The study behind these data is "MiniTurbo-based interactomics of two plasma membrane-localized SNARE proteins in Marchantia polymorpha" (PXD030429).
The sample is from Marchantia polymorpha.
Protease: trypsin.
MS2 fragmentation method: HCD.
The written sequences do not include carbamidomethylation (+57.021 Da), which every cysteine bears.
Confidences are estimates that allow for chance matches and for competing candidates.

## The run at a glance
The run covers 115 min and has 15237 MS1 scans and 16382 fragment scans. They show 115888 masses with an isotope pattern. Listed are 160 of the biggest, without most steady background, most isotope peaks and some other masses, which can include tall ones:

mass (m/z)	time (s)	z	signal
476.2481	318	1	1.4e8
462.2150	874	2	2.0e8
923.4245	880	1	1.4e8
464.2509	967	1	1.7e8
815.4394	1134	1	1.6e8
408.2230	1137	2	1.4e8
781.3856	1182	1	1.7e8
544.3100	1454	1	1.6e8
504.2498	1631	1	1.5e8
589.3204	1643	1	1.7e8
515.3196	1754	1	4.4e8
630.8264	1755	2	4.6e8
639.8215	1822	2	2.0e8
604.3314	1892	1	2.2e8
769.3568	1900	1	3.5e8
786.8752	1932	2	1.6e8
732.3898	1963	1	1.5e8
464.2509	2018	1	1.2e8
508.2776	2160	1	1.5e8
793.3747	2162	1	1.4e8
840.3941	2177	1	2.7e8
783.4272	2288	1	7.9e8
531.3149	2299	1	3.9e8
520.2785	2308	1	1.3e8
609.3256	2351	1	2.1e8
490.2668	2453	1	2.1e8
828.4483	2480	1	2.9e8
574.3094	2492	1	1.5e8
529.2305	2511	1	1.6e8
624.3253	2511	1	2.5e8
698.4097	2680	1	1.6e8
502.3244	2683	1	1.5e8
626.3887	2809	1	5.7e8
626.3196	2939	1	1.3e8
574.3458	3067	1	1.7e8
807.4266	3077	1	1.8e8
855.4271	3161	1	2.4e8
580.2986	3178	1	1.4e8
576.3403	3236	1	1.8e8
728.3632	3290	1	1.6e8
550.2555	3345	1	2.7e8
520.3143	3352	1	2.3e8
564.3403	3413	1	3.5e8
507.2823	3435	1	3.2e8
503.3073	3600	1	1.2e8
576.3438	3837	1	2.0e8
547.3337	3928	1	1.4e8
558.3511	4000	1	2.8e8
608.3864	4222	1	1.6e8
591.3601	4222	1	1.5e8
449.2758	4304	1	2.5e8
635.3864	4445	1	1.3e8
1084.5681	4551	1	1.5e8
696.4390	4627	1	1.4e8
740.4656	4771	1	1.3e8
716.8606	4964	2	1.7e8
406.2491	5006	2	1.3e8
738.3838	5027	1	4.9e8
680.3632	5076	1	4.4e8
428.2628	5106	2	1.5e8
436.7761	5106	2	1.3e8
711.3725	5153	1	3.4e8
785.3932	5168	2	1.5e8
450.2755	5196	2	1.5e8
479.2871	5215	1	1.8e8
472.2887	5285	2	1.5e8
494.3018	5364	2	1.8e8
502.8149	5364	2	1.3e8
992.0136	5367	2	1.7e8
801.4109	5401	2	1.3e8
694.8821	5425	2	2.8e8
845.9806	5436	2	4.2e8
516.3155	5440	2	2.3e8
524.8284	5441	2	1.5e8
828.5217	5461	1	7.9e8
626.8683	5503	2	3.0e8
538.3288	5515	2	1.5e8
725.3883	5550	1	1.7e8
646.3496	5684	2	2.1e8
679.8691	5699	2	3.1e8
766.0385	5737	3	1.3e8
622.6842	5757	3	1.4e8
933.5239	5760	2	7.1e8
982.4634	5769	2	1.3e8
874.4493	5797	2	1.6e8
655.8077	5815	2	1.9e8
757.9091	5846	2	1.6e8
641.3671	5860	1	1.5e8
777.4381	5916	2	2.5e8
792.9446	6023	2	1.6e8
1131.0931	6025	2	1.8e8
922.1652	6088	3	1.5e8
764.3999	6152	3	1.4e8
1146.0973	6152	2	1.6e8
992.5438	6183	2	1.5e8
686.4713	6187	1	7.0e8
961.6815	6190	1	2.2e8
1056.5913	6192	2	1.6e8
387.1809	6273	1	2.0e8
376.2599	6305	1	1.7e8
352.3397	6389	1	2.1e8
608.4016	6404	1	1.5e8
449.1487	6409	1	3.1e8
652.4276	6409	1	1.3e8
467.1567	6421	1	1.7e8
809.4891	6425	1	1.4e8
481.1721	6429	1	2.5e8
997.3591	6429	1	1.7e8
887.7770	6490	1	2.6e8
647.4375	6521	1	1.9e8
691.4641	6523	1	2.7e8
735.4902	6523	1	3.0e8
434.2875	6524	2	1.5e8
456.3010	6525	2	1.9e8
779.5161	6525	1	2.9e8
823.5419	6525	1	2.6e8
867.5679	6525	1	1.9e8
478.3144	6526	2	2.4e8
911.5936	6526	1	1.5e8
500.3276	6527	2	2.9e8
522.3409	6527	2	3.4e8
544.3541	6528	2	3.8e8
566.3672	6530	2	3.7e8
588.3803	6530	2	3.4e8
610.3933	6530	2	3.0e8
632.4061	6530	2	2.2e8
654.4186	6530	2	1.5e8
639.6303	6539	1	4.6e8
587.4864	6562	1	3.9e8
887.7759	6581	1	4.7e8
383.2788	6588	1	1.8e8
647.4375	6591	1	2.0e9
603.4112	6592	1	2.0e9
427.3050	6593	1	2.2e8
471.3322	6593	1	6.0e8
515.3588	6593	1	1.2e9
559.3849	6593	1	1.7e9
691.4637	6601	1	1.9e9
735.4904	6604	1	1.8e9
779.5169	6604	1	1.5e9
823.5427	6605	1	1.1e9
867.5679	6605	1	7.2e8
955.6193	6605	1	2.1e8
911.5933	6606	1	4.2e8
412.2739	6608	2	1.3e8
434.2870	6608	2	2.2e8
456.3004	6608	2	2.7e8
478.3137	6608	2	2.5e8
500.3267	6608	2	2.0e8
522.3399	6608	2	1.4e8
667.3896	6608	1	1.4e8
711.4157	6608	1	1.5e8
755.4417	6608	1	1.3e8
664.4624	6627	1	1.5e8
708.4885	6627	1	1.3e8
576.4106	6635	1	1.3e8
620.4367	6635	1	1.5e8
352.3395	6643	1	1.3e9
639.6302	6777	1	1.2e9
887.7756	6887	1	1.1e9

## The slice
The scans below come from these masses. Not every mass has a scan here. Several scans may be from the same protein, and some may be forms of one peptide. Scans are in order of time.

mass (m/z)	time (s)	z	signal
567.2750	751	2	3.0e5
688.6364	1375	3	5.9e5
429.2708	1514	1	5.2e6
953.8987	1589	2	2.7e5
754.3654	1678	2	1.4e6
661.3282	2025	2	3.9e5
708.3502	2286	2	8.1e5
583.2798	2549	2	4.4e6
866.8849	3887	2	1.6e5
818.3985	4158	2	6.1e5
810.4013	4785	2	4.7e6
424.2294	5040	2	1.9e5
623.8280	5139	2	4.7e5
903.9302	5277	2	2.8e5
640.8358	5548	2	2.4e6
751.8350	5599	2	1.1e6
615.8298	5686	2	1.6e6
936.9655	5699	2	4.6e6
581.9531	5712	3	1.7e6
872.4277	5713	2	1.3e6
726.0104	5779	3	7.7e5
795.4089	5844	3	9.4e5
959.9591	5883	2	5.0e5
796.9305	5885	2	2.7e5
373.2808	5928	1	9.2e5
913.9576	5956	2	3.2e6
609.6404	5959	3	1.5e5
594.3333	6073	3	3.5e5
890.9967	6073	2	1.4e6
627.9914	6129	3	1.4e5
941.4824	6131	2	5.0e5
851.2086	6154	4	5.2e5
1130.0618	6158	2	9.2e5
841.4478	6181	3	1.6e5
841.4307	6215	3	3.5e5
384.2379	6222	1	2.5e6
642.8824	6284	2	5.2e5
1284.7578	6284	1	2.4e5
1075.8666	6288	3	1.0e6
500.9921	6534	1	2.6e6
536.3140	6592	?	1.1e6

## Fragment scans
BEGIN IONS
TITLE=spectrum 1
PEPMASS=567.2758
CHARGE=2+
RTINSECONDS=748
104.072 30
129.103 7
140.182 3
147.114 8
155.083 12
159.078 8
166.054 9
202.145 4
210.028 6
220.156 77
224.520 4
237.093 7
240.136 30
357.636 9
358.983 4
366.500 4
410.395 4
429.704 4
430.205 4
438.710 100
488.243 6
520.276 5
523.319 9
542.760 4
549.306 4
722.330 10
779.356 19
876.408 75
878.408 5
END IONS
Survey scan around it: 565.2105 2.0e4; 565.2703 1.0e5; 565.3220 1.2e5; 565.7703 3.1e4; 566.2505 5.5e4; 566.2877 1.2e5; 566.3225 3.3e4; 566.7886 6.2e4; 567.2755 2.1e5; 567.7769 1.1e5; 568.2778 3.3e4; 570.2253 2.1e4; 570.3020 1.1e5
Fragment annotation: 147.11 y1 +K, 520.28 y5, 722.33 y7 +SD, 779.36 y8 +G, 876.41 y9 +P, 438.71 y9++, 488.24 y10++ +V, 159.08 b2 +AS, 129.10 y1-H2O, 429.70 y9-H2O++, 240.14 b3-H2O, 155.08 internal PG, 430.21 y9-H2O++ M+1
Peptide call: ASVPGSDGTSQK
How sure: 99%
Protein: DIS3-like exonuclease 2 (Mp_5g20950, A0AAF6BKK2)

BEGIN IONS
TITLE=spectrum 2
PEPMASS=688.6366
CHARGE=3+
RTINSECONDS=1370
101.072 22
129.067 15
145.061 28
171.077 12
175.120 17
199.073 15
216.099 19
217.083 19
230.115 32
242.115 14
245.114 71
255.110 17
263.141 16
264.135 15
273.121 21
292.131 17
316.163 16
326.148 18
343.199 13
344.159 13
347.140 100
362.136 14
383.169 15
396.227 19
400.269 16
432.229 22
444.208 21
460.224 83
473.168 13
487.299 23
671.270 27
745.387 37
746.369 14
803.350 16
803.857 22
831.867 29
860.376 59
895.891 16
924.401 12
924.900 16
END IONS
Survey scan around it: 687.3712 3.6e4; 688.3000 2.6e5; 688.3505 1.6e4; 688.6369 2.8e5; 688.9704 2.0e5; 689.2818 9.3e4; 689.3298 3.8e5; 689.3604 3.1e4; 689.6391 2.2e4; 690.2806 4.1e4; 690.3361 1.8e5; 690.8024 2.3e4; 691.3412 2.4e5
Fragment annotation: 175.12 y1 +R, 400.27 y3 +PK, 487.30 y4 +S, 745.39 y6 +EE, 803.35 y16++, 831.87 y17++ +G, 860.38 y18++ +G, 895.89 y19++ +A, 924.40 y20++ +G, 145.06 b2 +SG, 216.10 b3 +A, 273.12 b4 +G, 344.16 b5 +A, 255.11 b4-H2O, 326.15 b5-H2O, 383.17 b6-H2O, 316.16 a5, 803.86 y16++ M+1, 924.90 y20++ M+1
Peptide call: SGAGAGGGGGGSDDDSIEESPKR as its M+1 isotope
How sure: 90%
Protein: Rhodanese domain-containing protein (Mp_4g20300, A0AAF6BBX4)

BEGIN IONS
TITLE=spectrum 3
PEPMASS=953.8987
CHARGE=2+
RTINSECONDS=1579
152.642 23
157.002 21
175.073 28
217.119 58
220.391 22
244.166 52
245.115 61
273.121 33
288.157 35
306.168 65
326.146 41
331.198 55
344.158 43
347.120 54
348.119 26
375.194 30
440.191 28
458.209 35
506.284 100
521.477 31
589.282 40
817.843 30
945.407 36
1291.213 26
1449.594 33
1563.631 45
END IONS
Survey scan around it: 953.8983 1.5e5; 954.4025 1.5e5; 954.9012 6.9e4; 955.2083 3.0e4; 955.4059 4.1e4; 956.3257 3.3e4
Fragment annotation: 244.17 y2 +PK, 331.20 y3 +S, 589.28 y5 +EE, 1449.59 y15, 1563.63 y17 +GG, 817.84 y18++ +A, 273.12 b4, 344.16 b5 +A, 326.15 b5-H2O, 440.19 b7-H2O
Peptide call: SGAGAGGGGGGSDDDSIEESPK
How sure: 90%
Protein: Rhodanese domain-containing protein (Mp_4g20300, A0AAF6BBX4)

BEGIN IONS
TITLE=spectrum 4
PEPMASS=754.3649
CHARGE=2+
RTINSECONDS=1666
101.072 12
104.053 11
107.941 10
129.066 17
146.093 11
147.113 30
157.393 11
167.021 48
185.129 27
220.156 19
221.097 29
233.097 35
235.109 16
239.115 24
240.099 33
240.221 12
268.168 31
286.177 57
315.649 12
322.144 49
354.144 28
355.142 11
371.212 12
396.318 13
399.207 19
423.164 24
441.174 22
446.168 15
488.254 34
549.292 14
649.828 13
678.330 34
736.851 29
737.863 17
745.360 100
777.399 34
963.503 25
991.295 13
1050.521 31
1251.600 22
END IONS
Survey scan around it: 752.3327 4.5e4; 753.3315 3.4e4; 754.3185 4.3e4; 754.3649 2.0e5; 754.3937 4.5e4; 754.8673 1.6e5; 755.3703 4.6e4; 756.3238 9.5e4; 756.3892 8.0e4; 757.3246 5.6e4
Fragment annotation: 147.11 y1 +K, 549.29 y5, 678.33 y6 +E, 777.40 y7 +V, 963.50 y9 +SV, 1050.52 y10 +S, 1251.60 y12 +NS, 239.12 b2-H2O, 240.10 b2-NH3, 354.14 b3-NH3, 441.17 b4-NH3, 101.07 a1, 745.36 precursor-H2O++, 268.17 internal SVV-H2O, 286.18 internal SVV
Peptide call: QQNSSSVVEESSVK
How sure: 99%
Protein: DIS3-like exonuclease 2 (Mp_5g20950, A0AAF6BKK2)

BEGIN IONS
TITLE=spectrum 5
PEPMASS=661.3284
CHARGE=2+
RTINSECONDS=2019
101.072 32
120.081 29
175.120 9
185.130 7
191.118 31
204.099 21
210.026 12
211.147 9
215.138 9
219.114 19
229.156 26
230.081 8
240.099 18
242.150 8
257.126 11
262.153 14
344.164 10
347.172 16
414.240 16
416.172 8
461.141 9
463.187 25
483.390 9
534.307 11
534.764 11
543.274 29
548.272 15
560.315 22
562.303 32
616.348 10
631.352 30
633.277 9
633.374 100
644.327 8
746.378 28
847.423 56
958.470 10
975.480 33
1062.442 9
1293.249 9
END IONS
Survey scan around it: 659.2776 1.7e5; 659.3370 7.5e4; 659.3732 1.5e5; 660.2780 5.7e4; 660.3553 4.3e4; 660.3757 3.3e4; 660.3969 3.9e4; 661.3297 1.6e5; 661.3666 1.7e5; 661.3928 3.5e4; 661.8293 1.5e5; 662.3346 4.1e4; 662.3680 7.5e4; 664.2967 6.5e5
Fragment annotation: 175.12 y1 +R, 262.15 y2 +S, 560.32 y5 +GQL, 631.35 y6 +A, 746.38 y7 +D, 847.42 y8 +T, 975.48 y9 +Q, 219.11 b2 +FA, 347.17 b3 +Q, 958.47 y9-NH3, 543.27 y10-H2O++, 191.12 a2, 242.15 internal QL, 257.13 internal QQ, 101.07 imm. Q, 120.08 imm. F
Peptide call: FAQQTDAGQLSR
How sure: 99%
Protein: Uncharacterized protein (AXG93_4123s1070, A0A176WM06)

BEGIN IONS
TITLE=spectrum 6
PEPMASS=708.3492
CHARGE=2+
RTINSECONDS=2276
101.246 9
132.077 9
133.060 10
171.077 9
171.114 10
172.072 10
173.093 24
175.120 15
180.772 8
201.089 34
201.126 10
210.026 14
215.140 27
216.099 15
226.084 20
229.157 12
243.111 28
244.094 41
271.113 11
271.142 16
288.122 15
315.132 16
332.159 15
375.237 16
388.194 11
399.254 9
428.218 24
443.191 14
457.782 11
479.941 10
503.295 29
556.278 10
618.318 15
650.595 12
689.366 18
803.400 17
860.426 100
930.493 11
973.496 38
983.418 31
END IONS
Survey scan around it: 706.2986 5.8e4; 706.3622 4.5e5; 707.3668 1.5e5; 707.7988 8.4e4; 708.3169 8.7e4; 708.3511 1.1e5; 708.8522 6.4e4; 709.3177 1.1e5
Fragment annotation: 175.12 y1 +R, 375.24 y3 +SL, 503.30 y5 +GA, 618.32 y6 +D, 689.37 y7 +A, 803.40 y8 +N, 860.43 y9 +G, 973.50 y10 +L, 201.09 b2 +AE, 315.13 b3 +N, 443.19 b4 +Q, 556.28 b5 +L, 173.09 a2, 171.11 internal LG, 172.07 internal GN, 201.13 internal SL, 216.10 internal GAS, 226.08 internal EN-H2O, 243.11 internal NQ, 244.09 internal EN
Peptide call: AENQLGNADGASLR
How sure: 99%
Protein: DIS3-like exonuclease 2 (Mp_5g20950, A0AAF6BKK2)

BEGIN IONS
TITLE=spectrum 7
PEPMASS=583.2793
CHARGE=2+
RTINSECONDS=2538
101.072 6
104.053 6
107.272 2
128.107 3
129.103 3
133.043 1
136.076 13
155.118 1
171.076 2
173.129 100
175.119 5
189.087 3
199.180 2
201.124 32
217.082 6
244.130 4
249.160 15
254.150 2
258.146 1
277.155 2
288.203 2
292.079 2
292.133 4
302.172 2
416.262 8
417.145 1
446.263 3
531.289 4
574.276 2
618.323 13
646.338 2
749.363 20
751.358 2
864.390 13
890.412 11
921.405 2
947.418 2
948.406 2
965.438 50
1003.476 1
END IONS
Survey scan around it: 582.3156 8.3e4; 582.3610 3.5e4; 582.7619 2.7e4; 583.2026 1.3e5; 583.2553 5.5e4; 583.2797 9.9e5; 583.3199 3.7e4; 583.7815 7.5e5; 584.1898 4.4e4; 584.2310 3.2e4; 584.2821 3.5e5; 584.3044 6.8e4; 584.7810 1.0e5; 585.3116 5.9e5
Fragment annotation: 175.12 y1 +R, 288.20 y2 +L, 416.26 y3 +Q, 531.29 y4 +D, 618.32 y5 +S, 749.36 y6 +M, 864.39 y7 +D, 965.44 y8 +T, 201.12 b2 +TV, 302.17 b3 +T, 948.41 y8-NH3, 173.13 a2, 574.28 precursor-H2O++, 189.09 internal TD-CO, 217.08 internal TD, 101.07 imm. Q, 104.05 imm. M
Peptide call: TVTDMSDQLR
How sure: 99%
Protein: Uncharacterized protein (Mp_5g18410, A0AAF6BJQ5)

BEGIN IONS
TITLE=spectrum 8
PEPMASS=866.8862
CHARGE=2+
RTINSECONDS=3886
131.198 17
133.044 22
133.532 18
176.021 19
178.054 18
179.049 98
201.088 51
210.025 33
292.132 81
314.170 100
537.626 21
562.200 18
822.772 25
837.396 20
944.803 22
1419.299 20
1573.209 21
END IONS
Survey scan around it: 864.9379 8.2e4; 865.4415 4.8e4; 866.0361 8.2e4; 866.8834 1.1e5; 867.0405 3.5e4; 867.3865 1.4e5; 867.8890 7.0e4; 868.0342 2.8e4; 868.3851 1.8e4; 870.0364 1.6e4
Fragment annotation: 179.05 y1 +C, 292.13 y2 +I, 201.09 b2 +AE, 314.17 b3 +I, 133.04 imm. C(cam)
Peptide call: AEIVAGPENSCGGAQIC
How sure: 90%
Protein: DIS3-like exonuclease 2 (Mp_5g20950, A0AAF6BKK2)

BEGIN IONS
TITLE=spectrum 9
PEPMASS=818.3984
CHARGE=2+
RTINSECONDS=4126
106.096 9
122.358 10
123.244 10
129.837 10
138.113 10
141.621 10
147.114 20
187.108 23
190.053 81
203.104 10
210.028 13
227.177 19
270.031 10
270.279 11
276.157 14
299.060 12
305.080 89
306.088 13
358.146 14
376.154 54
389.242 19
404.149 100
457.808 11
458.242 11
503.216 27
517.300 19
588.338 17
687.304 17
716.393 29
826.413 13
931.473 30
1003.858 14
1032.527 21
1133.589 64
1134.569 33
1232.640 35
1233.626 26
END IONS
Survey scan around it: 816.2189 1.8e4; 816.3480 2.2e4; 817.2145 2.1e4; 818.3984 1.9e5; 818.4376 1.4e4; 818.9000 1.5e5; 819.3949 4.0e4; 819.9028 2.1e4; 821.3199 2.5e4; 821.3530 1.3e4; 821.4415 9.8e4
Fragment annotation: 147.11 y1 +K, 276.16 y2 +E, 389.24 y3 +I, 517.30 y5 +GA, 588.34 y6 +A, 716.39 y8 +GA, 931.47 y10 +SQ, 1032.53 y11 +T, 1133.59 y12 +T, 1232.64 y13 +V, 190.05 b1 +(+42.01)-M(+15.99), 305.08 b2 +D, 404.15 b3 +V, 503.22 b4 +V, 687.30 b6-H2O, 376.15 a3, 203.10 internal TT
Peptide call: (+42.01)-M(+15.99)DVVTTSQGAAGAIEK
How sure: 99%
Protein: MPN domain-containing protein (AXG93_2930s1010, A0A176VQB3)

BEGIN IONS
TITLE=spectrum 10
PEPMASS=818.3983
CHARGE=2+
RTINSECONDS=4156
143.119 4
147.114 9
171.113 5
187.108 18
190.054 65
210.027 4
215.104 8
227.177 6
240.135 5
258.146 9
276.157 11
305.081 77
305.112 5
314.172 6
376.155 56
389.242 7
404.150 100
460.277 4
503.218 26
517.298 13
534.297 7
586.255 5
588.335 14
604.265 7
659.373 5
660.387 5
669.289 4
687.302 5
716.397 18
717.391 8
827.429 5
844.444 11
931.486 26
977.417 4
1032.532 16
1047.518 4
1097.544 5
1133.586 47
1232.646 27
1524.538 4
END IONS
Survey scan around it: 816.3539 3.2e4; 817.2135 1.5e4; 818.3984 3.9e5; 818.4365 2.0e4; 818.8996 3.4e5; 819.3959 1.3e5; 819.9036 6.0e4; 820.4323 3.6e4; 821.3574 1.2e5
The same precursor as scan 9. Recurring here: that scan's y3, y5, y6, y8, y10, y11, y12 and y13.
Fragment annotation: 147.11 y1 +K, 276.16 y2 +E, 389.24 y3 +I, 460.28 y4 +A, 517.30 y5 +G, 588.34 y6 +A, 659.37 y7 +A, 716.40 y8 +G, 844.44 y9 +Q, 931.49 y10 +S, 1032.53 y11 +T, 1133.59 y12 +T, 1232.65 y13 +V, 190.05 b1 +(+42.01)-M(+15.99), 305.08 b2 +D, 404.15 b3 +V, 503.22 b4 +V, 604.27 b5 +T, 977.42 b9, 258.15 y2-H2O, 827.43 y9-NH3, 586.26 b5-H2O, 687.30 b6-H2O, 376.16 a3, 187.11 internal DV-CO, 215.10 internal DV, 314.17 internal DVV
Peptide call: (+42.01)-M(+15.99)DVVTTSQGAAGAIEK
How sure: 99%
Protein: MPN domain-containing protein (AXG93_2930s1010, A0A176VQB3)

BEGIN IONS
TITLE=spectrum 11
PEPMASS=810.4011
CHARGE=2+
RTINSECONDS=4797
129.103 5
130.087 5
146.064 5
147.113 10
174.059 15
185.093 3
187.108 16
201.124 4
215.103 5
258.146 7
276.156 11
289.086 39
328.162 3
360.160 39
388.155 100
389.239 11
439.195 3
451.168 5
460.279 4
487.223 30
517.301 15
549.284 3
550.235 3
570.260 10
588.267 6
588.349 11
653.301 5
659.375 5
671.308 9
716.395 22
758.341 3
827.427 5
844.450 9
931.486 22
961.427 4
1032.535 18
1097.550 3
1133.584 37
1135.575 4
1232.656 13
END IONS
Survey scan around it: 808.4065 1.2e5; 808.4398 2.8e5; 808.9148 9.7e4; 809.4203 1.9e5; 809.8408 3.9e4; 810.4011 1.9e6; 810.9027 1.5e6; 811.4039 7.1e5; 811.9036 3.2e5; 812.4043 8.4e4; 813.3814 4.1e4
Compared with scan 10, this peptide measures about 15.99 Da lighter. The peaks in common include that scan's y5, y7, y8, y9, y10, y11, y12 and y13. Moved by the same mass: that scan's b1 to 174.06, b2 to 289.09, b3 to 388.16, b4 to 487.22, b5 to 588.27.
Fragment annotation: 147.11 y1 +K, 276.16 y2 +E, 389.24 y3 +I, 460.28 y4 +A, 517.30 y5 +G, 659.38 y7 +AA, 716.40 y8 +G, 844.45 y9 +Q, 931.49 y10 +S, 1032.54 y11 +T, 1133.58 y12 +T, 1232.66 y13 +V, 174.06 b1 +(+42.01)-M, 289.09 b2 +D, 388.16 b3 +V, 487.22 b4 +V, 588.27 b5 +T, 961.43 b9, 129.10 y1-H2O, 130.09 y1-NH3, 258.15 y2-H2O, 827.43 y9-NH3, 570.26 b5-H2O, 671.31 b6-H2O, 758.34 b7-H2O, 146.06 a1, 360.16 a3, 187.11 internal DV-CO, 201.12 internal VT, 215.10 internal DV, 328.16 internal QGAA
Peptide call: (+42.01)-MDVVTTSQGAAGAIEK
How sure: 99%
Protein: MPN domain-containing protein (AXG93_2930s1010, A0A176VQB3)

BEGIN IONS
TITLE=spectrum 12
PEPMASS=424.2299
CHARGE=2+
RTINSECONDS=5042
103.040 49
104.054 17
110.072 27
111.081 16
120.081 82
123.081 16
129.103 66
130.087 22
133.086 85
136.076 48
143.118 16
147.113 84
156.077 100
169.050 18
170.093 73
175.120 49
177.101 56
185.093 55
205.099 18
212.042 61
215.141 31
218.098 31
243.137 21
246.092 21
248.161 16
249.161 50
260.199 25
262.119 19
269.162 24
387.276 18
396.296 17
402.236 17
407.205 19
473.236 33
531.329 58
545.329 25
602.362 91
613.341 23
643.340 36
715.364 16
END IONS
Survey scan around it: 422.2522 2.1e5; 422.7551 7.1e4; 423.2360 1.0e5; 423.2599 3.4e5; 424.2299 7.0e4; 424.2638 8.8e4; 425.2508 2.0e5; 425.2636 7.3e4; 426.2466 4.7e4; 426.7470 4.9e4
Fragment annotation: no ion series assigned
Peptide call: no peptide assigned

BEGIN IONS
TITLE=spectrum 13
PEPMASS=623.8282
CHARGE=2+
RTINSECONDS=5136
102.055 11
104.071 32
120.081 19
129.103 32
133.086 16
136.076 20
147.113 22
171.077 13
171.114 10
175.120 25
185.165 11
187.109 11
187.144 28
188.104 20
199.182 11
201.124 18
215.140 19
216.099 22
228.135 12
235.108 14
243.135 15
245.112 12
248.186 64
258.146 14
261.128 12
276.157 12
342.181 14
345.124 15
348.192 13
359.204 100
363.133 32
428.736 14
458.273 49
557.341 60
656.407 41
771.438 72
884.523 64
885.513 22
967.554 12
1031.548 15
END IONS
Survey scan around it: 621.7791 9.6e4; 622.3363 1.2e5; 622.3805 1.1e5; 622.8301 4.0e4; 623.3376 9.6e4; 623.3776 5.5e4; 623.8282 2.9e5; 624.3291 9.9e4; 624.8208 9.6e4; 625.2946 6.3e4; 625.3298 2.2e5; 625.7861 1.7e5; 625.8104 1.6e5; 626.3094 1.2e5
Fragment annotation: 175.12 y1 +R, 359.20 y3 +PS, 458.27 y4 +V, 557.34 y5 +V, 656.41 y6 +V, 771.44 y7 +D, 884.52 y8 +L, 1031.55 y9 +M(+15.99), 216.10 b2 +NT, 363.13 b3 +M(+15.99), 342.18 y3-NH3, 967.55 y9-CH4SO, 345.12 b3-H2O, 188.10 a2, 261.13 internal M(+15.99)L
Peptide call: NTM(+15.99)LDVVVPSR
How sure: 99%
Protein: Uncharacterized protein (AXG93_4012s1350, A0A176VJV6)

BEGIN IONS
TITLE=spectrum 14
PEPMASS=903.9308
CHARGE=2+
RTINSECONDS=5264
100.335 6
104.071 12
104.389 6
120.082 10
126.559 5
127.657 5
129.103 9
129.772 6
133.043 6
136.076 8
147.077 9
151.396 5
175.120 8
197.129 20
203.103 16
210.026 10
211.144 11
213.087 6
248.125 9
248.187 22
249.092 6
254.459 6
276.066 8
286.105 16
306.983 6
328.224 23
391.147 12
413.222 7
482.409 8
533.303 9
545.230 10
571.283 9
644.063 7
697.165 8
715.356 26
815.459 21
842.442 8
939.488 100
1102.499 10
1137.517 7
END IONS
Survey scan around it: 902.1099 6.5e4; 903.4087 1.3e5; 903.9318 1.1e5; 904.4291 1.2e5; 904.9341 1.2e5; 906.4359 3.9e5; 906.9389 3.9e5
Fragment annotation: 175.12 y1 +R, 533.30 y5, 842.44 y8 +PPD, 939.49 y9 +P, 391.15 b3 +MVC, 133.04 imm. C(cam), 136.08 imm. Y
Peptide call: MVCYNTVPPPDALSSR
How sure: 80%
Protein: DIS3-like exonuclease 2 (Mp_5g20950, A0AAF6BKK2), if the peptide is right

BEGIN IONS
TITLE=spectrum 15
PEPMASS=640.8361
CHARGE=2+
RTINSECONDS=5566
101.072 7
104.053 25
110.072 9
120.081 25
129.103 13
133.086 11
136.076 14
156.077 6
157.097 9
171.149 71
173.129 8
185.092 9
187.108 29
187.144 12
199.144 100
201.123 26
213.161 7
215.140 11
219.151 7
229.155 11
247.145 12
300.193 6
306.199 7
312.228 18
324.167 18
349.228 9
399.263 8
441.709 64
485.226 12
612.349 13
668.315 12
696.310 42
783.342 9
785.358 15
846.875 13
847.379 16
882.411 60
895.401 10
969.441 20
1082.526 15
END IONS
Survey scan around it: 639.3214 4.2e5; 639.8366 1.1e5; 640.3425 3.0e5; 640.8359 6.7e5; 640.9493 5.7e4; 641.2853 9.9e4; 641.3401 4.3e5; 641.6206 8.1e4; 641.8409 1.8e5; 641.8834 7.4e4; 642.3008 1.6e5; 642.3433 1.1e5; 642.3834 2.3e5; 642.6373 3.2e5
Fragment annotation: 969.44 y8, 485.23 y8++, 1082.53 y9 +I, 199.14 b2 +VV, 312.23 b3 +I, 171.15 a2, 104.05 imm. M, 136.08 imm. Y
Peptide call: VVIDAISNYMR
How sure: 60%
Protein: WRC domain-containing protein (Mp_4g21870, A0AAF6BCF5), if the peptide is right

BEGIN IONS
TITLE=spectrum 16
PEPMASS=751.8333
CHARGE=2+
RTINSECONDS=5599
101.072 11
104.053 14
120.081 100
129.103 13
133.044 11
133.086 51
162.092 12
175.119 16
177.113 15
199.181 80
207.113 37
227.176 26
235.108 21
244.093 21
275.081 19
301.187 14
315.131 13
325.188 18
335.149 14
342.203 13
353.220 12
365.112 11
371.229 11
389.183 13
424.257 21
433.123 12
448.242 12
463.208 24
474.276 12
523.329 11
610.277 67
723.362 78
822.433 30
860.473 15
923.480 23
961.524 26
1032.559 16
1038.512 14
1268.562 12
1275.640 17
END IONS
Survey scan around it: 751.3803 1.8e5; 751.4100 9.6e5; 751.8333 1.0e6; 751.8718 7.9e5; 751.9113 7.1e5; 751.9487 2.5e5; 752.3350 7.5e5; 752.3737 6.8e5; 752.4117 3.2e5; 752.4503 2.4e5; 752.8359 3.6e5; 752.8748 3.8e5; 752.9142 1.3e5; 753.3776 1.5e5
Fragment annotation: 175.12 y1 +R, 335.15 y2 +C, 463.21 y3 +Q, 610.28 y4 +F, 723.36 y5 +I, 822.43 y6 +V, 923.48 y7 +T, 1038.51 y8 +D, 1268.56 y10 +DD, 235.11 b2 +FS, 207.11 a2, 433.12 internal SDDD, 101.07 imm. Q, 120.08 imm. F, 133.04 imm. C(cam)
Peptide call: FSDDDTVIFQCR
How sure: 99%
Protein: Rhodanese domain-containing protein (Mp_4g20300, A0AAF6BBX4)

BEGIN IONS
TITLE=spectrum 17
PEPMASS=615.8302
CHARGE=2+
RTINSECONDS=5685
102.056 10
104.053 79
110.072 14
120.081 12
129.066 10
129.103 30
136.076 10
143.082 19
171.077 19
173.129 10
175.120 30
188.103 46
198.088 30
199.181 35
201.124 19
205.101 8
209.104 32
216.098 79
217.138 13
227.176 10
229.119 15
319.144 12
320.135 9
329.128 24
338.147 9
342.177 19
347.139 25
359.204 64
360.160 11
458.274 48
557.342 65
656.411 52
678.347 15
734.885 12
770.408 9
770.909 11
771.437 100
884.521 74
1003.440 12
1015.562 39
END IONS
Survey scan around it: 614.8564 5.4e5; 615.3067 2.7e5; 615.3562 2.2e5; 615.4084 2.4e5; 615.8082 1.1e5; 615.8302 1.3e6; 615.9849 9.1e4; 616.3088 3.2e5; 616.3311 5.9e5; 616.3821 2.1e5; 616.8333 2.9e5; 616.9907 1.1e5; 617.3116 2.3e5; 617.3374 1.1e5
Compared with scan 13, the neutral mass is about 16.00 Da lighter. Recurring here: that scan's b2, y1, y3, y4, y5, y6, y7 and y8. Shifted by that mass: scan 13's b3 to 347.14, y9 to 1015.56.
Fragment annotation: 175.12 y1 +R, 359.20 y3 +PS, 458.27 y4 +V, 557.34 y5 +V, 656.41 y6 +V, 771.44 y7 +D, 884.52 y8 +L, 1015.56 y9 +M, 216.10 b2 +NT, 347.14 b3 +M, 342.18 y3-NH3, 198.09 b2-H2O, 329.13 b3-H2O, 188.10 a2, 319.14 a3, 201.12 internal LD-CO, 229.12 internal LD, 360.16 internal MLD, 104.05 imm. M
Peptide call: NTMLDVVVPSR
How sure: 99%
Protein: Uncharacterized protein (AXG93_4012s1350, A0A176VJV6)

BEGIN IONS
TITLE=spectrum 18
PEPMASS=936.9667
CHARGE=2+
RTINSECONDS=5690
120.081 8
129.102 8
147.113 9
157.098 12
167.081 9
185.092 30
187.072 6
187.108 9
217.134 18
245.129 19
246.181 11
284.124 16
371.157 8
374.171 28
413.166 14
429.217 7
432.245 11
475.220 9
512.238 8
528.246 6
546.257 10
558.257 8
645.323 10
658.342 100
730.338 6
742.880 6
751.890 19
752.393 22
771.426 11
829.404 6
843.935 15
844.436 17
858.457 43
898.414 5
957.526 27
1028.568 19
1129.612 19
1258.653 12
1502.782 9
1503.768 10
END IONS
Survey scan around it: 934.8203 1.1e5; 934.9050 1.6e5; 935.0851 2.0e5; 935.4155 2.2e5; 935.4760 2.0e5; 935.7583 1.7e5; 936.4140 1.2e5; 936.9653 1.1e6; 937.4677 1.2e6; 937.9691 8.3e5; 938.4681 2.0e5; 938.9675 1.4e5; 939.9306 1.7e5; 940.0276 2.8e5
Fragment annotation: 147.11 y1 +K, 246.18 y2 +V, 432.25 y4 +GE, 658.34 y6 +PE, 771.43 y7 +I, 858.46 y8 +S, 957.53 y9 +V, 1028.57 y10 +A, 1129.61 y11 +T, 1258.65 y12 +E, 1502.78 y14 +PF, 751.89 y14++, 843.94 y16++ +PS, 187.07 b2 +DA, 284.12 b3 +P, 371.16 b4 +S, 129.10 y1-H2O, 742.88 y14-H2O++, 157.10 internal PS-CO, 167.08 internal PS-H2O, 185.09 internal PS, 187.11 internal VS, 217.13 internal PF-CO, 245.13 internal PF, 374.17 internal PFE, 413.17 internal PEGE, 429.22 internal PSPF, 475.22 internal PFET, 512.24 internal PEGEV, 546.26 internal PFETA, 558.26 internal PSPFE, 645.32 internal PFETAV, 120.08 imm. F, 752.39 y14++ M+1, 844.44 y16++ M+1
Peptide call: DAPSPFETAVSIPEGEVK
How sure: 99%
Protein: Rhodanese domain-containing protein (Mp_4g20300, A0AAF6BBX4)

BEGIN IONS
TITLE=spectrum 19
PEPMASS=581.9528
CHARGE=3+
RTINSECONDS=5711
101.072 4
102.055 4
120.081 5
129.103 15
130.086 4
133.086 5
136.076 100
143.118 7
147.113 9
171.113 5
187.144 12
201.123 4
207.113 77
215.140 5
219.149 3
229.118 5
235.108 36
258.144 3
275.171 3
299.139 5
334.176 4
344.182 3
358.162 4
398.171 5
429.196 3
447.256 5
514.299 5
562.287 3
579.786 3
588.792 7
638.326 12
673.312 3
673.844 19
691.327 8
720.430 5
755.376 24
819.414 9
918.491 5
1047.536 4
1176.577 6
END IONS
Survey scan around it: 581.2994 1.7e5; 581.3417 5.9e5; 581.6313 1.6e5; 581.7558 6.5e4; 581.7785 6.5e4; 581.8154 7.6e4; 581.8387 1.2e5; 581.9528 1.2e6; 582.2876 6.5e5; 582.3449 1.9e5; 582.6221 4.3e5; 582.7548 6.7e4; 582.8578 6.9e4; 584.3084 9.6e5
Fragment annotation: 147.11 y1 +K, 275.17 y2 +Q, 447.26 y4 +AT, 562.29 y5 +D, 691.33 y6 +E, 819.41 y7 +K, 918.49 y8 +V, 1047.54 y9 +E, 1176.58 y10 +E, 588.79 y10++, 638.33 y11++ +V, 673.84 y12++ +A, 755.38 y13++ +Y, 235.11 b2 +AY, 398.17 b3 +Y, 129.10 y1-H2O, 130.09 y1-NH3, 258.14 y2-NH3, 673.31 y6-H2O, 579.79 y10-H2O++, 207.11 a2, 143.12 internal AV-CO, 171.11 internal AV, 201.12 internal VE-CO, 229.12 internal VE, 334.18 internal YAV, 358.16 internal VEE, 429.20 internal AVEE, 101.07 imm. Q, 102.06 imm. E, 136.08 imm. Y
Peptide call: AYYAVEEVKEDATQK
How sure: 99%
Protein: MPN domain-containing protein (AXG93_2930s1010, A0A176VQB3)

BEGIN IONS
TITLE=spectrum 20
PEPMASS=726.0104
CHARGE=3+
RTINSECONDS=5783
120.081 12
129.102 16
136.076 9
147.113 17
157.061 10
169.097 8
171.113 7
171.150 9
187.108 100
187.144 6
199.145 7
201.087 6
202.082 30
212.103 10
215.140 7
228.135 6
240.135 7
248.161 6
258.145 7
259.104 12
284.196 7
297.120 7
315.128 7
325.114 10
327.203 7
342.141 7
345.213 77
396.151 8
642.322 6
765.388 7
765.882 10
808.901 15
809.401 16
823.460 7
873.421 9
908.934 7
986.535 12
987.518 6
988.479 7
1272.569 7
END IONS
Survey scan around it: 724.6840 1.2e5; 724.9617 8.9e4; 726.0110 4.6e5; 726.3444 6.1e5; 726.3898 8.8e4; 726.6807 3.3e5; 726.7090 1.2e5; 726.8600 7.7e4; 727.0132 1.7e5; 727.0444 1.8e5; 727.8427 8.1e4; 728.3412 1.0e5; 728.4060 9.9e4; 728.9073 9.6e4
Fragment annotation: 147.11 y1 +K, 248.16 y2 +T, 345.21 y3 +P, 823.46 y7, 986.54 y8 +Y, 765.39 y14++, 808.90 y15++ +S, 873.42 y16++ +E, 908.93 y17++ +A, 202.08 b2 +SN, 259.10 b3 +G, 129.10 y1-H2O, 327.20 y3-H2O, 342.14 b4-H2O, 171.11 internal AV, 201.09 internal AE, 136.08 imm. Y, 765.88 y14++ M+1, 809.40 y15++ M+1
Peptide call: SNGTAESSNGDAVYHDLIPTK
How sure: 99%
Protein: DIS3-like exonuclease 2 (Mp_5g20950, A0AAF6BKK2)

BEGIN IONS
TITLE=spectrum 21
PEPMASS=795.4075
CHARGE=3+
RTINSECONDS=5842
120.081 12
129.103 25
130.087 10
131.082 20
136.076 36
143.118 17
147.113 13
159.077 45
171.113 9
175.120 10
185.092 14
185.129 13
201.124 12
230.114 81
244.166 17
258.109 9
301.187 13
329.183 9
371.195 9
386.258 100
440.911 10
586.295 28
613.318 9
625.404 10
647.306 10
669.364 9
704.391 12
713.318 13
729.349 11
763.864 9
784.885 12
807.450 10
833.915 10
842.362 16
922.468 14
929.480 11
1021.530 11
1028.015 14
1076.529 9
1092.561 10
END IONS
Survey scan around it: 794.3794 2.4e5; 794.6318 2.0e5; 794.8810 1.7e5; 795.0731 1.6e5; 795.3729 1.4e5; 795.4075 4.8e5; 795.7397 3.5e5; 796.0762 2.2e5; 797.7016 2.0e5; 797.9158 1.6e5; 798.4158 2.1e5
Fragment annotation: 147.11 y1 +K, 244.17 y2 +P, 922.47 y9, 1021.53 y10 +V, 1092.56 y11 +A, 833.92 y17++, 1028.02 y21++, 159.08 b2 +SA, 230.11 b3 +A, 329.18 b4 +V, 129.10 y1-H2O, 130.09 y1-NH3, 131.08 a2, 301.19 a4, 120.08 imm. F
Peptide call: SAAVSTSLVSDTTAAVDSGGFSKPK as its M+1 isotope
How sure: 90%
Protein: DIS3-like exonuclease 2 (Mp_5g20950, A0AAF6BKK2)

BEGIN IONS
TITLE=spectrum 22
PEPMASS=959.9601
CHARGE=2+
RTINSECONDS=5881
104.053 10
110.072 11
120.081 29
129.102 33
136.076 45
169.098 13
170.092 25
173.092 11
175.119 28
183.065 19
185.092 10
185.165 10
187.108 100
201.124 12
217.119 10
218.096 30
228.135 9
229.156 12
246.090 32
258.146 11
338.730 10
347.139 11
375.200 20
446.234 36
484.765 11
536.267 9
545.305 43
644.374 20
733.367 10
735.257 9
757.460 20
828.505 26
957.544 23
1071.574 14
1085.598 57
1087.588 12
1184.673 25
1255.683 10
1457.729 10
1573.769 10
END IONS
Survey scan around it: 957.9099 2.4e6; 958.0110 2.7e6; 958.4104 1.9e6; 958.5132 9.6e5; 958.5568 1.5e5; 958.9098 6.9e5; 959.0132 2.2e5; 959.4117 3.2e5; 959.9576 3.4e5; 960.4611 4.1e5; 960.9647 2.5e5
Fragment annotation: 175.12 y1 +R, 375.20 y3 +AE, 446.23 y4 +A, 545.31 y5 +V, 644.37 y6 +V, 757.46 y7 +L, 828.51 y8 +A, 957.54 y9 +E, 1085.60 y10 +Q, 1184.67 y11 +V, 1255.68 y12 +A, 246.09 b2 +NM, 347.14 b3 +T, 735.26 b7, 218.10 a2, 228.14 internal VQ, 104.05 imm. M
Peptide call: NMTDSDAVQEALVVAAER
How sure: 99%
Protein: DIS3-like exonuclease 2 (Mp_5g20950, A0AAF6BKK2)

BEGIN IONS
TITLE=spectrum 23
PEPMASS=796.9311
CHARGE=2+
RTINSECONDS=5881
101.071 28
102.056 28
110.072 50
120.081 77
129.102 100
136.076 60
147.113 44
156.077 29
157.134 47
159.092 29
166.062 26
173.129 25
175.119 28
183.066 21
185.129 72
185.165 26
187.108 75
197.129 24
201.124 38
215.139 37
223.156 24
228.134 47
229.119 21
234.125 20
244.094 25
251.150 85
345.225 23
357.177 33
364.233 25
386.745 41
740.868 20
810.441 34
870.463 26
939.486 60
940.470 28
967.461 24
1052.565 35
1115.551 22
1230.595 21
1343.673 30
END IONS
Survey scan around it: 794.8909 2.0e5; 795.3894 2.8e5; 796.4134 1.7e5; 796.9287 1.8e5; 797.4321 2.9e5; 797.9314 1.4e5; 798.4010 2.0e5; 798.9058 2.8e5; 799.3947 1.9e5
Fragment annotation: 147.11 y1 +K, 810.44 y8, 939.49 y9 +E, 1052.57 y10 +I, 185.13 b2 +AL, 129.10 y1-H2O, 201.12 y2-NH3, 157.13 a2, 357.18 internal LNE, 102.06 imm. E, 136.08 imm. Y
Peptide call: ALLNEIEGASITYAK
How sure: 90%
Protein: DNA-directed RNA polymerase subunit alpha (rpoA, P06270)

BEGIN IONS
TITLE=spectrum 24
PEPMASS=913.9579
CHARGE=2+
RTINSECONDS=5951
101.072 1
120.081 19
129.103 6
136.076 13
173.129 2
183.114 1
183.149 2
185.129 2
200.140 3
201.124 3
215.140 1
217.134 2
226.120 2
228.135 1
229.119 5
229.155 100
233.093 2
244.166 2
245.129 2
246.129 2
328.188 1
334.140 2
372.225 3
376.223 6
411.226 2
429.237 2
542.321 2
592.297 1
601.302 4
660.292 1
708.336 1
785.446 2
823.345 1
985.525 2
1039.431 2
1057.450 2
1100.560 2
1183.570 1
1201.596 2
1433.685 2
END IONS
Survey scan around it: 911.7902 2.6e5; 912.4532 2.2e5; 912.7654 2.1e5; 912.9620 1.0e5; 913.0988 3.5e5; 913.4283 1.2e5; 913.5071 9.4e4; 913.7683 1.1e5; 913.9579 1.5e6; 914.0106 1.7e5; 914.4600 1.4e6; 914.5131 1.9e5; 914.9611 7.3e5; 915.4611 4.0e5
Fragment annotation: 229.16 y2 +PL, 376.22 y3 +F, 229.12 b2 +LD, 328.19 b3 +V, 429.24 b4 +T, 542.32 b5 +L, 785.45 b7 +KD, 985.53 b9 +AE, 1100.56 b10 +D, 1201.60 b11 +T, 601.30 b11++, 411.23 b4-H2O, 592.30 b11-H2O++, 1433.69 b13-H2O, 201.12 a2, 215.14 internal TL, 217.13 internal FP-CO, 245.13 internal FP, 120.08 imm. F, 136.08 imm. Y
Peptide call: LDVTLKDAEDTYSFPL
How sure: 99%
Protein: Uncharacterized protein (Mp_5g18410, A0AAF6BJQ5)

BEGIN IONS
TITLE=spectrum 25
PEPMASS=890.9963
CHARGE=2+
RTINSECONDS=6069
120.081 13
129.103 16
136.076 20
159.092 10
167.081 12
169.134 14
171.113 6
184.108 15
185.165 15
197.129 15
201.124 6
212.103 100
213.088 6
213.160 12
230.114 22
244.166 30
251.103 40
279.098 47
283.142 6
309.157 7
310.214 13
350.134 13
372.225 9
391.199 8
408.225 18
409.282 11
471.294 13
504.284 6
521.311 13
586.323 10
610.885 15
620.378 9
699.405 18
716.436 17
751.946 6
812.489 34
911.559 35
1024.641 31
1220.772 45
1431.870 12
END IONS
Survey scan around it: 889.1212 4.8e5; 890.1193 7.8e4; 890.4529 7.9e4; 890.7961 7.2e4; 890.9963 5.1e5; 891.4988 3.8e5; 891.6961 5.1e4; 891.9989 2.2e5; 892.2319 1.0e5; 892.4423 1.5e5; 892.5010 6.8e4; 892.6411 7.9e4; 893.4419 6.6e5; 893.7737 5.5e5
Fragment annotation: 244.17 y2 +PK, 372.23 y3 +Q, 471.29 y4 +V, 586.32 y5 +D, 699.41 y6 +I, 812.49 y7 +I, 911.56 y8 +V, 1024.64 y9 +L, 1220.77 y11 +PV, 610.89 y11++, 1431.87 y13 +PN, 716.44 y13++, 751.95 y14++ +A, 279.10 b2 +DY, 350.13 b3 +A, 129.10 y1-H2O, 251.10 a2, 169.13 internal PV-CO, 184.11 internal PN-CO, 185.17 internal VL-CO, 197.13 internal PV, 212.10 internal PN, 213.16 internal VL, 283.14 internal APN, 309.16 internal PNP, 310.21 internal PVL, 408.23 internal PNPV, 409.28 internal PVLV, 521.31 internal PNPVL, 620.38 internal PNPVLV, 136.08 imm. Y
Peptide call: DYAPNPVLVIIDVQPK
How sure: 99%
Protein: MPN domain-containing protein (AXG93_2930s1010, A0A176VQB3)

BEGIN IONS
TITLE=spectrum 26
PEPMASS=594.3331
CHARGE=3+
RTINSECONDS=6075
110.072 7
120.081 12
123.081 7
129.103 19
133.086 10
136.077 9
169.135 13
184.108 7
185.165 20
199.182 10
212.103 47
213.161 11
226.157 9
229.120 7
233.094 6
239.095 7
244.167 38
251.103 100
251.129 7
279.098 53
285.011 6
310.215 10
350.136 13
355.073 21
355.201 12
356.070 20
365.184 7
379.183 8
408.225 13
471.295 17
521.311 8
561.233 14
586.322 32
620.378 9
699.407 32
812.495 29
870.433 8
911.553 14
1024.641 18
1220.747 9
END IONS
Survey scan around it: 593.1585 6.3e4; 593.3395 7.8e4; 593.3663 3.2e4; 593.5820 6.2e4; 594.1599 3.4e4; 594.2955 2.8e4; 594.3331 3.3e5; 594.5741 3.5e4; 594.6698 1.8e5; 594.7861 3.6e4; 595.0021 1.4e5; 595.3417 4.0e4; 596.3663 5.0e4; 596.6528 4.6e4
Same neutral mass as scan 25, at another charge and at about the same time. Recurring here: scan 25's b3, y2, y4, y5, y6, y7, y8 and y9.
Fragment annotation: 244.17 y2 +PK, 471.30 y4 +VQ, 586.32 y5 +D, 699.41 y6 +I, 812.50 y7 +I, 911.55 y8 +V, 1024.64 y9 +L, 279.10 b2 +DY, 350.14 b3 +A, 561.23 b5 +PN, 870.43 b8 +PVL, 129.10 y1-H2O, 226.16 y2-H2O, 355.20 y3-NH3, 251.10 a2, 184.11 internal PN-CO, 185.17 internal VL-CO, 212.10 internal PN, 213.16 internal VL, 229.12 internal ID, 310.22 internal PVL, 408.23 internal PNPV, 521.31 internal PNPVL, 620.38 internal PNPVLV, 136.08 imm. Y
Peptide call: DYAPNPVLVIIDVQPK
How sure: 99%
Protein: MPN domain-containing protein (AXG93_2930s1010, A0A176VQB3)

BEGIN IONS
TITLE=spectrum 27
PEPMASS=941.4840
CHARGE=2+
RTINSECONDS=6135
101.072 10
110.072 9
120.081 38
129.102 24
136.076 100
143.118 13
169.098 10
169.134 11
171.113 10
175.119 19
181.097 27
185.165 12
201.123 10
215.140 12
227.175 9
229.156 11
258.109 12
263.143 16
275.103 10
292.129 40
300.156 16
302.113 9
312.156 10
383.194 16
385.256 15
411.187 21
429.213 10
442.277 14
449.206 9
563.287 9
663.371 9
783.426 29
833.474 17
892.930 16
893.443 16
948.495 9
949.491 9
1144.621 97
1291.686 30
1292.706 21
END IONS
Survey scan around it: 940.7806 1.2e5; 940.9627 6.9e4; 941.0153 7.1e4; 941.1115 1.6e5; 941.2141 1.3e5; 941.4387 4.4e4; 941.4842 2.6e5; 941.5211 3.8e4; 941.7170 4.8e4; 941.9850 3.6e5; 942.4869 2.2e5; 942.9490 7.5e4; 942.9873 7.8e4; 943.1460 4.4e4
Fragment annotation: 175.12 y1 +R, 385.26 y3 +PI, 663.37 y5 +FM, 833.47 y7 +AV, 948.50 y8 +D, 1144.62 y10 +PV, 1291.69 y11 +F, 292.13 b2 +YQ, 275.10 b2-NH3, 143.12 internal GL-CO, 171.11 internal GL, 258.11 internal QE, 300.16 internal EGL, 312.16 internal PVD, 383.19 internal PVDA, 101.07 imm. Q, 120.08 imm. F, 136.08 imm. Y, 949.49 y8 M+1
Peptide call: YQEGLFPVDAVFMPIR
How sure: 99%
Protein: DNA-directed RNA polymerase subunit alpha (rpoA, P06270)

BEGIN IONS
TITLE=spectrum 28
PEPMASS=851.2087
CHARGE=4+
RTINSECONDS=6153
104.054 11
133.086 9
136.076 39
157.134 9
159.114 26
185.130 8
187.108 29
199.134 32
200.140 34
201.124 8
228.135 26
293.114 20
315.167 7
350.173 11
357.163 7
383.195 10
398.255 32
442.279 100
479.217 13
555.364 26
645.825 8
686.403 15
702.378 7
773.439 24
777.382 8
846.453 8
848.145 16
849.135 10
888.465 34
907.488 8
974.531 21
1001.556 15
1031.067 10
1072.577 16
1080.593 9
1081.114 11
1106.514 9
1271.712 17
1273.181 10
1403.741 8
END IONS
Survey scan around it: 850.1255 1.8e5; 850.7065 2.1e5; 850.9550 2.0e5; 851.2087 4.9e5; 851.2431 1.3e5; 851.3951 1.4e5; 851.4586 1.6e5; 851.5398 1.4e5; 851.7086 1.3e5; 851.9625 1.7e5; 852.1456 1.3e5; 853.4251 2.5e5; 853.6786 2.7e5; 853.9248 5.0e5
Fragment annotation: 1403.74 y12, 702.38 y12++, 974.53 y18++, 1031.07 y19++ +I, 1080.59 y20++ +V, 1271.71 y24++, 848.15 y24+++, 228.14 b2 +NL, 315.17 b3 +S, 200.14 a2, 846.45 precursor-NH3++++, 383.20 internal VPEG
Peptide call: NLSSLEDVPEGVVIGSISSLPKEAVEEHVLPR as its M+2 isotope
How sure: 60%
Protein: Uncharacterized protein (AXG93_4123s1070, A0A176WM06), if the peptide is right

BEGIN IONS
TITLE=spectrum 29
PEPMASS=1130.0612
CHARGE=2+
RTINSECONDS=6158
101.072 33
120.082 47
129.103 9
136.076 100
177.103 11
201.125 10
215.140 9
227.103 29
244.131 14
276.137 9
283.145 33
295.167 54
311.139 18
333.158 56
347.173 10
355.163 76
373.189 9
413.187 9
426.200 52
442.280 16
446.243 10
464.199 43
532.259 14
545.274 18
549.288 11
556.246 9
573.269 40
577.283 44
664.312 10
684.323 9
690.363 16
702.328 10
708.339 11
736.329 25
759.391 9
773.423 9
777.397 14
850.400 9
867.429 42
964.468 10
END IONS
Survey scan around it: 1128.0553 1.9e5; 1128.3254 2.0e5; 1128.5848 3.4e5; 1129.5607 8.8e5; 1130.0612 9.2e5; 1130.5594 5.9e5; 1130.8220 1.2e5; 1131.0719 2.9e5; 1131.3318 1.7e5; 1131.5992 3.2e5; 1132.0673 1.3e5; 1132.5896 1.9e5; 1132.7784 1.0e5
Fragment annotation: no ion series assigned
Peptide call: not identified

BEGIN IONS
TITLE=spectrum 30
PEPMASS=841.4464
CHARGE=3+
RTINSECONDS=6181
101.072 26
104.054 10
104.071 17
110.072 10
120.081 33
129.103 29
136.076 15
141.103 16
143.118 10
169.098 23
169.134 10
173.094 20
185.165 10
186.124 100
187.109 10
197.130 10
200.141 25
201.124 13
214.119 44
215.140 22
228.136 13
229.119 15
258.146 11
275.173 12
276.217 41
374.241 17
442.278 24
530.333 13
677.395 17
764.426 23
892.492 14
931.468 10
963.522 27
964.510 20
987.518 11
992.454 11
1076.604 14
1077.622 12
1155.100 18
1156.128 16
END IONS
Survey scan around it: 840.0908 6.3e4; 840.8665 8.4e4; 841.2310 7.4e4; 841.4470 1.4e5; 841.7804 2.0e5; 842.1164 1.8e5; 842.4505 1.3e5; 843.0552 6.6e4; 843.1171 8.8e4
Fragment annotation: 275.17 y2 +QK, 374.24 y3 +V, 530.33 y5 +GV, 677.40 y6 +F, 764.43 y7 +S, 892.49 y8 +Q, 963.52 y9 +A, 1076.60 y10 +L, 1155.10 y21++, 214.12 b2 +NV, 129.10 y1-H2O, 258.15 y2-NH3, 186.12 a2, 197.13 internal IT-H2O, 200.14 internal VQ-CO, 201.12 internal DL-CO, 215.14 internal IT, 228.14 internal VQ, 229.12 internal DL, 101.07 imm. Q, 110.07 imm. H, 120.08 imm. F
Peptide call: NVGPEITEHDLLQLAQSFGVVQK
How sure: 90%
Protein: RRM domain-containing protein (AXG93_3040s1210, A0A176W113)

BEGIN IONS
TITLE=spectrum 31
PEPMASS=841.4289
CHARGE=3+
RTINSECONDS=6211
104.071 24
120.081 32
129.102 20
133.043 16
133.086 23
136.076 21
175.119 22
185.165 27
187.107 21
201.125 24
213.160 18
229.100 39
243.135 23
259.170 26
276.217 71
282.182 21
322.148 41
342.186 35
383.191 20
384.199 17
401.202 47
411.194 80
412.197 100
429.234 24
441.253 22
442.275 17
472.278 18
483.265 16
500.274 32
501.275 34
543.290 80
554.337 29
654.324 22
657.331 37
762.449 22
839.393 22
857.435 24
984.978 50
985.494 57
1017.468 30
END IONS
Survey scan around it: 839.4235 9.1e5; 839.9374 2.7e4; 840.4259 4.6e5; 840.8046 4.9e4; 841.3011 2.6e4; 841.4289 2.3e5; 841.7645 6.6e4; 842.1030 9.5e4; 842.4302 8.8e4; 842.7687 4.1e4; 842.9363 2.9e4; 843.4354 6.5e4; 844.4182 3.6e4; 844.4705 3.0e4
Fragment annotation: 175.12 y1 +R, 543.29 y5, 657.33 y6 +N, 857.44 y8 +SL, 429.23 y8++, 1017.47 y9 +C, 984.98 y17++, 213.16 b2 +VL, 441.25 b4 +PM, 554.34 b5 +L, 185.17 a2, 342.19 internal LPM, 133.04 imm. C(cam)
Peptide call: VLPMLPPLLCEELCSLNPGVDR
How sure: 90%
Protein: DIS3-like exonuclease 2 (Mp_5g20950, A0AAF6BKK2)

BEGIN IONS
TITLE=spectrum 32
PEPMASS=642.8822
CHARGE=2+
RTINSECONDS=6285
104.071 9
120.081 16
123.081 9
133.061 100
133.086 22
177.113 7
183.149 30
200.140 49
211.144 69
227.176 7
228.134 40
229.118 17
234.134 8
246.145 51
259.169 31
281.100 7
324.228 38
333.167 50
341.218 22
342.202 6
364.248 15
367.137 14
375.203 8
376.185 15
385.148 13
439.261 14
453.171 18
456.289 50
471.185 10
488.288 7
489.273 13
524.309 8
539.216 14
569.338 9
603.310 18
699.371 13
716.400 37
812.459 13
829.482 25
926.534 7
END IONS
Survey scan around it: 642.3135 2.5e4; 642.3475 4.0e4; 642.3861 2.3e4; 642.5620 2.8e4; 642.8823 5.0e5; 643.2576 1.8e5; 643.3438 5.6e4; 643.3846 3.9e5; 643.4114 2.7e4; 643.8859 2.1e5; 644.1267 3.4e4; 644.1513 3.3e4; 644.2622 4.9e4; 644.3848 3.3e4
Fragment annotation: 133.06 y1 +N, 246.15 y2 +I, 228.13 b2 +NL, 341.22 b3 +I, 716.40 b6 +DLF, 829.48 b7 +I, 926.53 b8 +P, 229.12 y2-NH3, 342.20 y3-NH3, 699.37 b6-NH3, 812.46 b7-NH3, 200.14 a2, 183.15 internal IP-CO, 211.14 internal IP, 227.18 internal LI, 324.23 internal IPL, 376.19 internal DLF, 489.27 internal IDLF, 120.08 imm. F
Peptide call: NLIDLFIPLIN
How sure: 99%
Protein: DNA-directed RNA polymerase subunit alpha (rpoA, P06270)

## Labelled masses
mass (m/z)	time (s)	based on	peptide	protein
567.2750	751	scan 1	ASVPGSDGTSQK	DIS3-like exonuclease 2 (A0AAF6BKK2)
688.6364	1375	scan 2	SGAGAGGGGGGSDDDSIEESPKR as its M+1 isotope	Rhodanese domain-containing protein (A0AAF6BBX4)
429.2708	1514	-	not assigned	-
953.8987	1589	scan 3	SGAGAGGGGGGSDDDSIEESPK	Rhodanese domain-containing protein (A0AAF6BBX4)
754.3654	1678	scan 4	QQNSSSVVEESSVK	DIS3-like exonuclease 2 (A0AAF6BKK2)
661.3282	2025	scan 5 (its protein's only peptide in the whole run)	FAQQTDAGQLSR	Uncharacterized protein (A0A176WM06) (rests on one peptide)
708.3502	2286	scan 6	AENQLGNADGASLR	DIS3-like exonuclease 2 (A0AAF6BKK2)
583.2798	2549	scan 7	TVTDMSDQLR	Uncharacterized protein (A0AAF6BJQ5)
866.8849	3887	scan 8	AEIVAGPENSCGGAQIC	DIS3-like exonuclease 2 (A0AAF6BKK2)
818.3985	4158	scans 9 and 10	(+42.01)-M(+15.99)DVVTTSQGAAGAIEK	MPN domain-containing protein (A0A176VQB3)
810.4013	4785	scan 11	(+42.01)-MDVVTTSQGAAGAIEK	MPN domain-containing protein (A0A176VQB3)
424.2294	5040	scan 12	not assigned	-
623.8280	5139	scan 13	NTM(+15.99)LDVVVPSR	Uncharacterized protein (A0A176VJV6)
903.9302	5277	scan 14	MVCYNTVPPPDALSSR (uncertain)	DIS3-like exonuclease 2 (A0AAF6BKK2), if the peptide is right
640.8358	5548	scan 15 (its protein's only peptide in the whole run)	VVIDAISNYMR (uncertain)	WRC domain-containing protein (A0AAF6BCF5), if the peptide is right (rests on one peptide)
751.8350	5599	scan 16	FSDDDTVIFQCR	Rhodanese domain-containing protein (A0AAF6BBX4)
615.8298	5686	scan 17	NTMLDVVVPSR	Uncharacterized protein (A0A176VJV6)
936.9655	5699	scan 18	DAPSPFETAVSIPEGEVK	Rhodanese domain-containing protein (A0AAF6BBX4)
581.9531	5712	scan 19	AYYAVEEVKEDATQK	MPN domain-containing protein (A0A176VQB3)
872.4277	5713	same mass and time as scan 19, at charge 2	AYYAVEEVKEDATQK	MPN domain-containing protein (A0A176VQB3)
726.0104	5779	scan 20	SNGTAESSNGDAVYHDLIPTK	DIS3-like exonuclease 2 (A0AAF6BKK2)
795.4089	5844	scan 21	SAAVSTSLVSDTTAAVDSGGFSKPK as its M+1 isotope	DIS3-like exonuclease 2 (A0AAF6BKK2)
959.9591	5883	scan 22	NMTDSDAVQEALVVAAER	DIS3-like exonuclease 2 (A0AAF6BKK2)
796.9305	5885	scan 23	ALLNEIEGASITYAK	rpoA
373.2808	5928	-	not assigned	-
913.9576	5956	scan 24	LDVTLKDAEDTYSFPL	Uncharacterized protein (A0AAF6BJQ5)
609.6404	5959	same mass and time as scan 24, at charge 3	LDVTLKDAEDTYSFPL	Uncharacterized protein (A0AAF6BJQ5)
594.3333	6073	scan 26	DYAPNPVLVIIDVQPK	MPN domain-containing protein (A0A176VQB3)
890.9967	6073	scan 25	DYAPNPVLVIIDVQPK	MPN domain-containing protein (A0A176VQB3)
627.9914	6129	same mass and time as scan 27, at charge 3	YQEGLFPVDAVFMPIR	rpoA
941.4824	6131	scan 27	YQEGLFPVDAVFMPIR	rpoA
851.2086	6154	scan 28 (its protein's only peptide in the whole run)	NLSSLEDVPEGVVIGSISSLPKEAVEEHVLPR as its M+2 isotope (uncertain)	Uncharacterized protein (A0A176WM06), if the peptide is right (rests on one peptide)
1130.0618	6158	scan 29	not assigned	-
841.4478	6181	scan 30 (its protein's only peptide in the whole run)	NVGPEITEHDLLQLAQSFGVVQK	RRM domain-containing protein (A0A176W113) (rests on one peptide)
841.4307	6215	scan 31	VLPMLPPLLCEELCSLNPGVDR	DIS3-like exonuclease 2 (A0AAF6BKK2)
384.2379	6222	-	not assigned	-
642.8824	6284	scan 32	NLIDLFIPLIN	rpoA
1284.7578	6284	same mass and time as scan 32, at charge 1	NLIDLFIPLIN	rpoA
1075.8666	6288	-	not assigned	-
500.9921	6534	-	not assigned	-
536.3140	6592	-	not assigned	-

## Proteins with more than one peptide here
- Scans 1, 4, 6, 8, 20, 21, 22 and 31: 8 peptides of DIS3-like exonuclease 2 (Mp_5g20950, A0AAF6BKK2). These scans cover residues 174-194, 208-232, 448-461, 570-586, 636-647, 838-859, 1144-1157 and 1167-1184 of its 1400 residues. Scan 14 may belong here too.
- Scans 2, 3, 16 and 18: 4 peptides of Rhodanese domain-containing protein (Mp_4g20300, A0AAF6BBX4). These scans cover residues 24-46, 136-153 and 303-314 of its 387 residues.
- Scans 7 and 24: 2 peptides of Uncharacterized protein (Mp_5g18410, A0AAF6BJQ5). These scans cover residues 81-90 and 212-227 of its 1079 residues.
- Scans 9, 10, 11, 19, 25 and 26: 3 peptides of MPN domain-containing protein (AXG93_2930s1010, A0A176VQB3). These scans cover residues 1-16, 121-136 and 144-158 of its 313 residues.
- Scans 23, 27 and 32: 3 peptides of DNA-directed RNA polymerase subunit alpha (rpoA, P06270). These scans cover residues 52-66, 165-180 and 221-231 of its 340 residues.